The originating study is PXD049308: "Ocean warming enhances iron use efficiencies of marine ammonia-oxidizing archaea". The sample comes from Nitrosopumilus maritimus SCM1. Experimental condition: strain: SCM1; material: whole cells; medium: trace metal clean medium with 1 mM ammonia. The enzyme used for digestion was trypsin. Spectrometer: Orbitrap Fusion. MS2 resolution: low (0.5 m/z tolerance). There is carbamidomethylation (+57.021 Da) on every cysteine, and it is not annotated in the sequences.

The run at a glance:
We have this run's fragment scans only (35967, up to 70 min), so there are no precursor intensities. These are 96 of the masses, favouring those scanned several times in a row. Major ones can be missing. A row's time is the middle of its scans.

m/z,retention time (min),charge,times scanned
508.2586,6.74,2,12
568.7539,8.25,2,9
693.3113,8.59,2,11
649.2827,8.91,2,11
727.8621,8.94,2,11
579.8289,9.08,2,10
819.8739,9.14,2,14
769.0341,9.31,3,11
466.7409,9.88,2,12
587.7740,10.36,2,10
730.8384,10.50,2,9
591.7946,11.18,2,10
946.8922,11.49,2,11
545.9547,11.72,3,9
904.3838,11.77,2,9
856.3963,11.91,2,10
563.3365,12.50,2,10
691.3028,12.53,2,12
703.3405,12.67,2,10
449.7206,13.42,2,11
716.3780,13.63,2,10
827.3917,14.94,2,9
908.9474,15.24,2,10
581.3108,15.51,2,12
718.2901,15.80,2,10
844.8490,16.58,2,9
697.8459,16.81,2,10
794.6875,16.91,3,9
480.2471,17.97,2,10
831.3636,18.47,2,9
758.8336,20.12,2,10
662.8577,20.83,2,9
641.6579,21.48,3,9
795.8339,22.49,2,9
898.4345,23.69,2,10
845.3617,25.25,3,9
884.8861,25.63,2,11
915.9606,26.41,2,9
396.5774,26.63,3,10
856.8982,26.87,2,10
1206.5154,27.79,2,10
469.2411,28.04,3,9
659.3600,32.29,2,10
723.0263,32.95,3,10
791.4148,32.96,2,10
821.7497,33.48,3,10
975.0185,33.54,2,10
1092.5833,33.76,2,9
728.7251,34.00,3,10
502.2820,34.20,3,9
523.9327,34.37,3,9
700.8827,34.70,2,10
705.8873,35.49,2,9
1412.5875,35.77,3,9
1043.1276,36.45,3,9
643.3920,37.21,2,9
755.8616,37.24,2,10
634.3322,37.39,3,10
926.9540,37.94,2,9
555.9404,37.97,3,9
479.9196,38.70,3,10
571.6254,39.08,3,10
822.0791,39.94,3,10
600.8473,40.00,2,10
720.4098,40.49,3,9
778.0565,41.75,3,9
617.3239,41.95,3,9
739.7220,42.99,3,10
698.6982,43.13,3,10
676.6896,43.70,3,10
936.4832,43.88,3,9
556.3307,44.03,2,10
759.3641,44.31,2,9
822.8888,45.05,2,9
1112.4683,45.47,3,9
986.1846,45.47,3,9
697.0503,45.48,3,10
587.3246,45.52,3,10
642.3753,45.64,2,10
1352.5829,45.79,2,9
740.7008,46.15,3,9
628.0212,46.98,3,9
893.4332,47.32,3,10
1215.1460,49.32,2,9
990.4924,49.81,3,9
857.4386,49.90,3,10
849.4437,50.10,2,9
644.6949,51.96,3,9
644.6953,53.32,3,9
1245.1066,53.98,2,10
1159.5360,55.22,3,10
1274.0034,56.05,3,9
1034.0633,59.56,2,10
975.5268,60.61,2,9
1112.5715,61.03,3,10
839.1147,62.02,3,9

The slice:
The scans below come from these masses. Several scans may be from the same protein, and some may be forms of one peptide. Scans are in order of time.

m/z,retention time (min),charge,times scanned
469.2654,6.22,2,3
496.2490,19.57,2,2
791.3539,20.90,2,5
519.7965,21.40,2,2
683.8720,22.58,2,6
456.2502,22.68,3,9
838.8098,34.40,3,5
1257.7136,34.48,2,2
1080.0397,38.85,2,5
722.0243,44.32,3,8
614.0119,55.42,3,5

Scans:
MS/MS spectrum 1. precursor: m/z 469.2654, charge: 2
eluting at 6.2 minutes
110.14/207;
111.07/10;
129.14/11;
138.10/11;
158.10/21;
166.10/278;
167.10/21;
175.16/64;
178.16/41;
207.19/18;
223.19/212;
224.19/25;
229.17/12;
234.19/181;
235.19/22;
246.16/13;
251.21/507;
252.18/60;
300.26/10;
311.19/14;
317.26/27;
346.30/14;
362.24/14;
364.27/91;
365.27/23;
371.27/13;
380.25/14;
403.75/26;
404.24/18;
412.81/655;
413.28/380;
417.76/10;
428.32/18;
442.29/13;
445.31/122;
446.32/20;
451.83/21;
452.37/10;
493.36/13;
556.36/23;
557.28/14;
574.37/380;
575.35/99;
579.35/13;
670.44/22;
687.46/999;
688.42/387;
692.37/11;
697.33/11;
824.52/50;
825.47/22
Sequence: IHLEQAAR (confidence 0.99)
Source protein: TATA-box-binding protein (tbp, A9A365)
Fragment annotation:
* 110.14 = immonium H
* 158.10 = y1-NH3
* 175.16 = y1
* 223.19 = a2
* 234.19 = b2-NH3
* 251.21 = b2
* 317.26 = y3
* 364.27 = b3
* 365.27 = b3 iso1
* 403.75 = y7-H2O++
* 412.81 = y7++
* 445.31 = y4
* 446.32 = y4 iso1
* 493.36 = b4
* 556.36 = y5-H2O
* 574.37 = y5
* 575.35 = y5 iso1
* 670.44 = y6-NH3
* 687.46 = y6
* 688.42 = y6 iso1
* 824.52 = y7
* 825.47 = y7 iso1

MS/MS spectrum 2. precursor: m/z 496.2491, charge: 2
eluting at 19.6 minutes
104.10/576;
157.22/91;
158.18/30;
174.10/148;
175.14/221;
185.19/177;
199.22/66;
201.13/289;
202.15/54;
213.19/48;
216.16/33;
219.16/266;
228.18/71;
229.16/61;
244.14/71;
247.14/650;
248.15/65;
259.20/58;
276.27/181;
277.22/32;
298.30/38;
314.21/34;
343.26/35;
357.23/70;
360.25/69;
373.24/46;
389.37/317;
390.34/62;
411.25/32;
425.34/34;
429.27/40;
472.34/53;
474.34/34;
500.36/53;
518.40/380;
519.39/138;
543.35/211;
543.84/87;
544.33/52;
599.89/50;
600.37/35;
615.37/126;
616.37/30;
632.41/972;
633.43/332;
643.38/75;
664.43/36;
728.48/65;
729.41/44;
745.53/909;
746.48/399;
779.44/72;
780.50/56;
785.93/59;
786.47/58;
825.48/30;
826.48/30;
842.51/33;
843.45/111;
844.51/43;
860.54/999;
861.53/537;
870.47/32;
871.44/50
Sequence: MDLNEITR (confidence 0.99)
Source protein: TATA-box-binding protein (tbp, A9A365)
Fragment annotation:
* 157.22 = y1-H2O
* 175.14 = y1
* 219.16 = a2
* 247.14 = b2
* 259.20 = y2-NH3
* 276.27 = y2
* 360.25 = b3
* 389.37 = y3
* 390.34 = y3 iso1
* 474.34 = b4
* 500.36 = y4-H2O
* 518.40 = y4
* 519.39 = y4 iso1
* 615.37 = y5-NH3
* 616.37 = y5-NH3 iso1
* 632.41 = y5
* 633.43 = y5 iso1
* 728.48 = y6-NH3
* 745.53 = y6
* 746.48 = y6 iso1
* 842.51 = y7-H2O
* 843.45 = y7-NH3
* 844.51 = y7-NH3 iso1
* 860.54 = y7
* 861.53 = y7 iso1

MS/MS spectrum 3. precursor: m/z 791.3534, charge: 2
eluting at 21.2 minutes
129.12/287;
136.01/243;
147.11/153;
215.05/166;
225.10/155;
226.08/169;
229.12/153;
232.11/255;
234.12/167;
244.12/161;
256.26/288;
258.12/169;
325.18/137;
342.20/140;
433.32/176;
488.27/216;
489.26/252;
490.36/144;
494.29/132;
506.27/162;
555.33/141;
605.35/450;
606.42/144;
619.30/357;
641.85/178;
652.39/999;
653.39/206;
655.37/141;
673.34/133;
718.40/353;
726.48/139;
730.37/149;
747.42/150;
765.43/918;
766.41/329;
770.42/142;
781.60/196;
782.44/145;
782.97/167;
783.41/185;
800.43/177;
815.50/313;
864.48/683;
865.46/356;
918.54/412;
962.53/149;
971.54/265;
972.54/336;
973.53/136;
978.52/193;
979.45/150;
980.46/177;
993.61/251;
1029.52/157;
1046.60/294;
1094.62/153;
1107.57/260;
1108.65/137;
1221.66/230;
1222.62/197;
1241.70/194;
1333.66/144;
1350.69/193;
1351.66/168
Sequence: ACENNEVISNFER (confidence 0.99)
Source protein: Uncharacterized protein (Nmar_1522, A9A4W4)
Fragment annotation:
* 232.11 = b2
* 652.39 = y5
* 653.39 = y5 iso1
* 718.40 = b6
* 765.43 = y6
* 766.41 = y6 iso1
* 800.43 = b7-NH3
* 864.48 = y7
* 865.46 = y7 iso1
* 993.61 = y8
* 1107.57 = y9
* 1108.65 = y9 iso1
* 1221.66 = y10
* 1222.62 = y10 iso1
* 1333.66 = y11-NH3
* 1350.69 = y11
* 1351.66 = y11 iso1

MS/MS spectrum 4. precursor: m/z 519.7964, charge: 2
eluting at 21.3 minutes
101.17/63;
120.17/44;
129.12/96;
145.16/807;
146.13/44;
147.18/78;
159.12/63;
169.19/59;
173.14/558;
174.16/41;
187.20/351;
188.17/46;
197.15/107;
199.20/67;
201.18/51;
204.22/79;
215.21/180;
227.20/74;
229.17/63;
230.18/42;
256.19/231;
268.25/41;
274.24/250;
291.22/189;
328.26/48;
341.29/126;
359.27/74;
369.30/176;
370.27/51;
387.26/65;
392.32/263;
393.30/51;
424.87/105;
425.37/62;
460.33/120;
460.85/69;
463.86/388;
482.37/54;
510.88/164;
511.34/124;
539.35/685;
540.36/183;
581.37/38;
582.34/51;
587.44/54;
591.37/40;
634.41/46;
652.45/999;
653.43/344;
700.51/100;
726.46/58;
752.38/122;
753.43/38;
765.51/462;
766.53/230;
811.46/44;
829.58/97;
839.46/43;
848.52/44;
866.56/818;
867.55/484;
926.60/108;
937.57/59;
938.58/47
Sequence: TATLIFTSGK (confidence 0.99)
Source protein: TATA-box-binding protein (tbp, A9A365)
Fragment annotation:
* 120.17 = immonium F
* 129.12 = y1-H2O
* 145.16 = a2
* 147.18 = y1
* 173.14 = b2
* 187.20 = y2-NH3
* 204.22 = y2
* 256.19 = b3-H2O
* 274.24 = b3
* 291.22 = y3
* 359.27 = a4
* 369.30 = b4-H2O
* 387.26 = b4
* 392.32 = y4
* 393.30 = y4 iso1
* 424.87 = y8-H2O++
* 460.33 = y9-H2O++
* 482.37 = b5-H2O
* 510.88 = precursor-H2O++
* 539.35 = y5
* 540.36 = y5 iso1
* 634.41 = y6-H2O
* 652.45 = y6
* 653.43 = y6 iso1
* 765.51 = y7
* 766.53 = y7 iso1
* 848.52 = y8-H2O
* 866.56 = y8
* 867.55 = y8 iso1
* 937.57 = y9

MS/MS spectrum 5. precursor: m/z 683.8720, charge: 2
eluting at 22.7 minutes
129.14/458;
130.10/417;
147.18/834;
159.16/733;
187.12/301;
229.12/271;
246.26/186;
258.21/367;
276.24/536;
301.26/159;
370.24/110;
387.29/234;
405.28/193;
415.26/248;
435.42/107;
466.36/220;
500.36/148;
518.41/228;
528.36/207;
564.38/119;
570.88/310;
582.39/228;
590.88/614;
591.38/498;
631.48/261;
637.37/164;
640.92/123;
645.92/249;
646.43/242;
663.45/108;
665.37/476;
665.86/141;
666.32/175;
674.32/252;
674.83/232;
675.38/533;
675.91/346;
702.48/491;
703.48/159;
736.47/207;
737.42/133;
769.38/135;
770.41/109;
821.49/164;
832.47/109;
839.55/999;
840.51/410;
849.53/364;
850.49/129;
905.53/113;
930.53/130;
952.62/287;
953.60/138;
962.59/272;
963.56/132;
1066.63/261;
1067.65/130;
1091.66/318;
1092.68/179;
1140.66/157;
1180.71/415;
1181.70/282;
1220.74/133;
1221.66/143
Sequence: SVNNLHALLEEK (confidence 0.99)
Source protein: TATA-box-binding protein (tbp, A9A365)
Fragment annotation:
* 129.14 = y1-H2O
* 147.18 = y1
* 159.16 = a2
* 187.12 = b2
* 258.21 = y2-H2O
* 276.24 = y2
* 301.26 = b3
* 387.29 = a4 or y3-H2O
* 405.28 = y3
* 415.26 = b4
* 500.36 = a5 or y4-H2O
* 518.41 = y4
* 528.36 = b5
* 590.88 = y10++
* 631.48 = y5
* 637.37 = a6
* 665.37 = b6
* 674.83 = precursor-H2O++
* 702.48 = y6
* 703.48 = y6 iso1
* 736.47 = b7
* 821.49 = y7-H2O or a8
* 832.47 = b8-NH3
* 839.55 = y7
* 840.51 = y7 iso1
* 849.53 = b8
* 850.49 = b8 iso1
* 952.62 = y8
* 953.60 = y8 iso1
* 962.59 = b9
* 963.56 = b9 iso1
* 1066.63 = y9
* 1067.65 = y9 iso1
* 1091.66 = b10
* 1092.68 = b10 iso1
* 1180.71 = y10
* 1181.70 = y10 iso1
* 1220.74 = b11

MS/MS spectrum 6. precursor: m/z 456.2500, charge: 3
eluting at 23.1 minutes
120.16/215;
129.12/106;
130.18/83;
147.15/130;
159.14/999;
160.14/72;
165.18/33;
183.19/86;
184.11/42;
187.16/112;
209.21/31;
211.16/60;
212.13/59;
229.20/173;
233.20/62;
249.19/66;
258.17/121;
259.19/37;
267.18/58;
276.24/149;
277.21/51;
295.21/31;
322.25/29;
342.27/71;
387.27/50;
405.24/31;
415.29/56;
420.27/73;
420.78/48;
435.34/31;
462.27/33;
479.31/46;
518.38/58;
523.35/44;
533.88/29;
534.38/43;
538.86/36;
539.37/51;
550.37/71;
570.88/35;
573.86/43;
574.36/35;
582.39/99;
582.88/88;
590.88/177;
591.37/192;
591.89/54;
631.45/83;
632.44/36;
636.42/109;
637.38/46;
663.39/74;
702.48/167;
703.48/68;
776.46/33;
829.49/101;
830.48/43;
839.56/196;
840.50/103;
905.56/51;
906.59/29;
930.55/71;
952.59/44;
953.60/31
Same neutral mass as scan 5, at another charge and at about the same time. Shared peaks include that scan's y2, y3, y4, y5, y6, y7, y8 and y10++.
Sequence: SVNNLHALLEEK (confidence 0.99)
Source protein: TATA-box-binding protein (tbp, A9A365)
Fragment annotation:
* 129.12 = y1-H2O
* 147.15 = y1
* 159.14 = a2
* 187.16 = b2
* 258.17 = y2-H2O
* 276.24 = y2
* 405.24 = y3
* 415.29 = b4
* 420.27 = y7++
* 518.38 = y4
* 533.88 = y9++
* 590.88 = y10++
* 631.45 = y5
* 632.44 = y5 iso1
* 702.48 = y6
* 703.48 = y6 iso1
* 839.56 = y7
* 840.50 = y7 iso1
* 952.59 = y8
* 953.60 = y8 iso1

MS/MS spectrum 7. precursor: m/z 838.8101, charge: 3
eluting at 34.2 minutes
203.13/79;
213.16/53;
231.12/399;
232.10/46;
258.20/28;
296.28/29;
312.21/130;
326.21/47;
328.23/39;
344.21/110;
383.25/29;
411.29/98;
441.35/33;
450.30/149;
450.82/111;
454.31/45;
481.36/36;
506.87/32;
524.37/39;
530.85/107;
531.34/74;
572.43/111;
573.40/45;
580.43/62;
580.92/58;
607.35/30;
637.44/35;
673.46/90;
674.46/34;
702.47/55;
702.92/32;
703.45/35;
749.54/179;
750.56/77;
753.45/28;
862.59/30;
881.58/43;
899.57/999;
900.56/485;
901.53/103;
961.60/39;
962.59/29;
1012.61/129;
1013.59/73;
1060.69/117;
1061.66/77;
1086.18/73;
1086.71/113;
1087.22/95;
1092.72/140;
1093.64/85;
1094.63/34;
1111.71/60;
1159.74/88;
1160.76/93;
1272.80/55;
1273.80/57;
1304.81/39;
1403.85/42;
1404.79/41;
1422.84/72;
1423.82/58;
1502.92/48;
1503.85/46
Sequence: TEIPVEKPVVPDVVIPETPSIQK (confidence 0.90)
Source protein: Uncharacterized protein (Nmar_1522, A9A4W4)
Fragment annotation:
* 203.13 = a2
* 213.16 = b2-H2O
* 231.12 = b2
* 258.20 = y2-NH3
* 326.21 = b3-H2O
* 344.21 = b3
* 441.35 = b4
* 450.30 = y8++
* 506.87 = y9++
* 572.43 = y5
* 573.40 = y5 iso1
* 673.46 = y6
* 674.46 = y6 iso1
* 702.47 = b13++
* 881.58 = y8-H2O
* 899.57 = y8
* 900.56 = y8 iso1
* 1012.61 = y9
* 1013.59 = y9 iso1
* 1086.18 = y20++
* 1092.72 = b10
* 1093.64 = b10 iso1
* 1111.71 = y10
* 1304.81 = b12
* 1403.85 = b13
* 1422.84 = y13
* 1423.82 = y13 iso1
* 1502.92 = b14
* 1503.85 = b14 iso1

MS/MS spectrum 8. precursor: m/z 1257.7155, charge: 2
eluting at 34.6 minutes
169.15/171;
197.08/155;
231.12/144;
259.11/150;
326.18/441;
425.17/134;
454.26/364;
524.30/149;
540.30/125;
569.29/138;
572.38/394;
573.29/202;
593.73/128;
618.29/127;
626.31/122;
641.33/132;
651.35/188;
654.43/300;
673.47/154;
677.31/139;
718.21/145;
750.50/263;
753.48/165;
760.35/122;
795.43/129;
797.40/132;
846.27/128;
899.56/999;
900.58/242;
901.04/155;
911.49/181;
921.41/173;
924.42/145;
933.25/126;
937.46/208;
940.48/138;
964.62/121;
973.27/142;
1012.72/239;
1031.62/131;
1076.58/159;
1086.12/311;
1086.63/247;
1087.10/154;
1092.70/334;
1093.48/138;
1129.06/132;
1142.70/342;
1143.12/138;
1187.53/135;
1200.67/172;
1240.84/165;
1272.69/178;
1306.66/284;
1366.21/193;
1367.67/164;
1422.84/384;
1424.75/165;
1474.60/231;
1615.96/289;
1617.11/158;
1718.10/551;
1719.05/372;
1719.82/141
The same neutral mass as scan 7, at another charge and at about the same time. The peaks in common include that scan's b2, b10, y5, y6, y8, y9, y13 and y20++.
Sequence: TEIPVEKPVVPDVVIPETPSIQK (confidence 0.90)
Source protein: Uncharacterized protein (Nmar_1522, A9A4W4)
Fragment annotation:
* 231.12 = b2
* 326.18 = b3-H2O
* 540.30 = b5
* 572.38 = y5
* 641.33 = a6
* 651.35 = b6-H2O
* 654.43 = y12-H2O++
* 673.47 = y6
* 797.40 = b7
* 899.56 = y8
* 900.58 = y8 iso1
* 1012.72 = y9
* 1086.12 = y20++
* 1092.70 = b10
* 1142.70 = y21++
* 1422.84 = y13
* 1615.96 = b15
* 1617.11 = b15 iso1
* 1718.10 = y16
* 1719.05 = y16 iso1

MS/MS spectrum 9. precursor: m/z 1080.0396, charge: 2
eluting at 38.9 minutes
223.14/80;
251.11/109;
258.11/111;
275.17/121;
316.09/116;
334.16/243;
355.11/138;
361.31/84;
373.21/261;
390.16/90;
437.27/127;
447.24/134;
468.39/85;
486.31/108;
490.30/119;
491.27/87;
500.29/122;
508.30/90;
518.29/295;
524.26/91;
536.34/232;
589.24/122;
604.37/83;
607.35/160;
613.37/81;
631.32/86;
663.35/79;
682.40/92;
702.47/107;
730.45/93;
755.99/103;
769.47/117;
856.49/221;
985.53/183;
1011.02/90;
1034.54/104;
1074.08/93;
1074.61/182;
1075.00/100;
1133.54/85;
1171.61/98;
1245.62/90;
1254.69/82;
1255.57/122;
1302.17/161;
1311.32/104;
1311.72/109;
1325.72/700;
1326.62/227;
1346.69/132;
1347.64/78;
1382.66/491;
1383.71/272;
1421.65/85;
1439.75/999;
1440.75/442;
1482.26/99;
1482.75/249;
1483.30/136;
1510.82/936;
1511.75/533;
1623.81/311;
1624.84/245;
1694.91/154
Sequence: YSTLAIAGGPGWESSGTYTIK (confidence 0.99)
Source protein: Uncharacterized protein (Nmar_1522, A9A4W4)
Fragment annotation:
* 223.14 = a2
* 251.11 = b2
* 334.16 = b3-H2O
* 361.31 = y3
* 437.27 = a4
* 447.24 = b4-H2O
* 508.30 = a5
* 518.29 = b5-H2O
* 524.26 = y4
* 536.34 = b5
* 607.35 = y5-H2O
* 631.32 = b6-H2O
* 663.35 = y12++
* 682.40 = y6
* 702.47 = b7-H2O
* 755.99 = y15++
* 769.47 = y7
* 856.49 = y8
* 985.53 = y9
* 1171.61 = y10
* 1325.72 = y12
* 1326.62 = y12 iso1
* 1382.66 = y13
* 1383.71 = y13 iso1
* 1439.75 = y14
* 1440.75 = y14 iso1
* 1510.82 = y15
* 1511.75 = y15 iso1
* 1623.81 = y16
* 1624.84 = y16 iso1
* 1694.91 = y17

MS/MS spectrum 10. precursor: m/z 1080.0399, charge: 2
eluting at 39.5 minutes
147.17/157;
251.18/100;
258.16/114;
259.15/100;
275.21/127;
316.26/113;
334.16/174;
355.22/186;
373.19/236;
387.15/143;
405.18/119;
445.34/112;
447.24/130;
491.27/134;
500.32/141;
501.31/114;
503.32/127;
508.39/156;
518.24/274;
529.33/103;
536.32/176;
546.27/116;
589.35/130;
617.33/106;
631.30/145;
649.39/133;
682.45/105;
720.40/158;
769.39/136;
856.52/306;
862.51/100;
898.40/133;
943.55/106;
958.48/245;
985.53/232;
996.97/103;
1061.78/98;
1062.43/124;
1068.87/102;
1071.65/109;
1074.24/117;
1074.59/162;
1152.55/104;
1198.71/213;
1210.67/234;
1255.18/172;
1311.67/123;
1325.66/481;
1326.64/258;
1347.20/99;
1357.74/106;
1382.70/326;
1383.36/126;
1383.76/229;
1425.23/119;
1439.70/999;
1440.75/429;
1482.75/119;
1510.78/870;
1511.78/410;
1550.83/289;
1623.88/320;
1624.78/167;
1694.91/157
Same precursor as scan 9. The peaks in common include scan 9's y8, y9, y12, y13, y14, y15, y16 and y17.
Sequence: YSTLAIAGGPGWESSGTYTIK (confidence 0.99)
Source protein: Uncharacterized protein (Nmar_1522, A9A4W4)
Fragment annotation:
* 147.17 = y1
* 251.18 = b2
* 334.16 = b3-H2O
* 447.24 = b4-H2O
* 508.39 = a5
* 518.24 = b5-H2O
* 536.32 = b5
* 631.30 = b6-H2O
* 649.39 = b6
* 682.45 = y6
* 720.40 = b7
* 769.39 = y7
* 856.52 = y8
* 985.53 = y9
* 1210.67 = y11-H2O
* 1325.66 = y12
* 1326.64 = y12 iso1
* 1382.70 = y13
* 1439.70 = y14
* 1440.75 = y14 iso1
* 1510.78 = y15
* 1511.78 = y15 iso1
* 1623.88 = y16
* 1624.78 = y16 iso1
* 1694.91 = y17

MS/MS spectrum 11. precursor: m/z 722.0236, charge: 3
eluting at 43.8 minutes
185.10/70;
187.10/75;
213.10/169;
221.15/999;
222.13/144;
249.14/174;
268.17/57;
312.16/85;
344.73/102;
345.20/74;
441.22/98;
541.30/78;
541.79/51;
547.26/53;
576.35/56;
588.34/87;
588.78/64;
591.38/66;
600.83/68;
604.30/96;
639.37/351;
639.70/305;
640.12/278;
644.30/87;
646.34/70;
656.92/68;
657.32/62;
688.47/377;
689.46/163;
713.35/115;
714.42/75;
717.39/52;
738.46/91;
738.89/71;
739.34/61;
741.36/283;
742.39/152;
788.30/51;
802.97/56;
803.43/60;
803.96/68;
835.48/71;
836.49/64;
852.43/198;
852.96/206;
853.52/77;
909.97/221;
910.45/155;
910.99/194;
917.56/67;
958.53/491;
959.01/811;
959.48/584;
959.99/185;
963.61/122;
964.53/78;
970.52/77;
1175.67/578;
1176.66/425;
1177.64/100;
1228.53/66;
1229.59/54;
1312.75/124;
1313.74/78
Sequence: TFPDVEYHPDQFPGLVFR (confidence 0.99)
Source protein: TATA-box-binding protein (tbp, A9A365)
Fragment annotation:
* 221.15 = a2
* 249.14 = b2
* 344.73 = y6++
* 588.34 = y10++
* 591.38 = y5
* 639.37 = y16+++
* 688.47 = y6
* 738.46 = y12++
* 802.97 = y13++
* 835.48 = y7
* 852.43 = b7 or y14++
* 909.97 = y15++
* 958.53 = y16++
* 963.61 = y8
* 964.53 = y8 iso1
* 1175.67 = y10
* 1176.66 = y10 iso1
* 1312.75 = y11
* 1313.74 = y11 iso1

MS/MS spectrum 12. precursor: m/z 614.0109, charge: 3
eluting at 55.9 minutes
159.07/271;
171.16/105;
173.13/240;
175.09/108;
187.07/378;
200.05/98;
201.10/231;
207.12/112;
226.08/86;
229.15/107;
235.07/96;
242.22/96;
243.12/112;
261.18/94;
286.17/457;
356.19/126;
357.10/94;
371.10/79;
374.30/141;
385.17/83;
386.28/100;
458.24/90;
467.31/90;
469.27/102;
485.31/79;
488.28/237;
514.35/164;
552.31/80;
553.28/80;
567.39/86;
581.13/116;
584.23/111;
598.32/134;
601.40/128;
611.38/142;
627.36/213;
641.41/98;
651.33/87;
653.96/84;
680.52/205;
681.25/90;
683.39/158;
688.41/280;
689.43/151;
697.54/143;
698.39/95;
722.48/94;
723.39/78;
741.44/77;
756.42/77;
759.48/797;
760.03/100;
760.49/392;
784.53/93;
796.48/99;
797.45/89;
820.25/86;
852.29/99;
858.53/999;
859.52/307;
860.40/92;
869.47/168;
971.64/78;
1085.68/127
Sequence: DAVVEIQNIVASINLGGK (confidence 0.99)
Source protein: TATA-box-binding protein (tbp, A9A365)
Fragment annotation:
* 159.07 = a2
* 187.07 = b2
* 261.18 = y3
* 286.17 = b3
* 374.30 = y4
* 385.17 = b4
* 488.28 = y5
* 514.35 = b5
* 601.40 = y6
* 611.38 = b12-H2O++
* 627.36 = b6
* 688.41 = y7
* 689.43 = y7 iso1
* 741.44 = y8-H2O
* 759.48 = y8
* 858.53 = y9
* 859.52 = y9 iso1
* 869.47 = b8
* 971.64 = y10
* 1085.68 = y11

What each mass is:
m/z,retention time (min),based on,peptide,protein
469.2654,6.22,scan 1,IHLEQAAR,tbp
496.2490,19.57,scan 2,MDLNEITR,tbp
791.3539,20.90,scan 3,ACENNEVISNFER,Uncharacterized protein (A9A4W4)
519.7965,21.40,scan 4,TATLIFTSGK,tbp
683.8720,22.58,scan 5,SVNNLHALLEEK,tbp
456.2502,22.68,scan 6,SVNNLHALLEEK,tbp
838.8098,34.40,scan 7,TEIPVEKPVVPDVVIPETPSIQK,Uncharacterized protein (A9A4W4)
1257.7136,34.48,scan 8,TEIPVEKPVVPDVVIPETPSIQK,Uncharacterized protein (A9A4W4)
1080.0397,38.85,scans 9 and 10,YSTLAIAGGPGWESSGTYTIK,Uncharacterized protein (A9A4W4)
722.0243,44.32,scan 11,TFPDVEYHPDQFPGLVFR,tbp
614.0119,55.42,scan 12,DAVVEIQNIVASINLGGK,tbp

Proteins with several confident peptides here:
- Scans 1, 2, 4, 5, 6, 11 and 12: 6 peptides of TATA-box-binding protein (tbp, A9A365). These scans cover residues 23-48, 54-63, 96-121 and 169-180 of its 186 residues.
- Scans 3, 7, 8, 9 and 10: 3 peptides of Uncharacterized protein (Nmar_1522, A9A4W4). These scans cover residues 28-40, 63-85 and 200-220 of its 236 residues.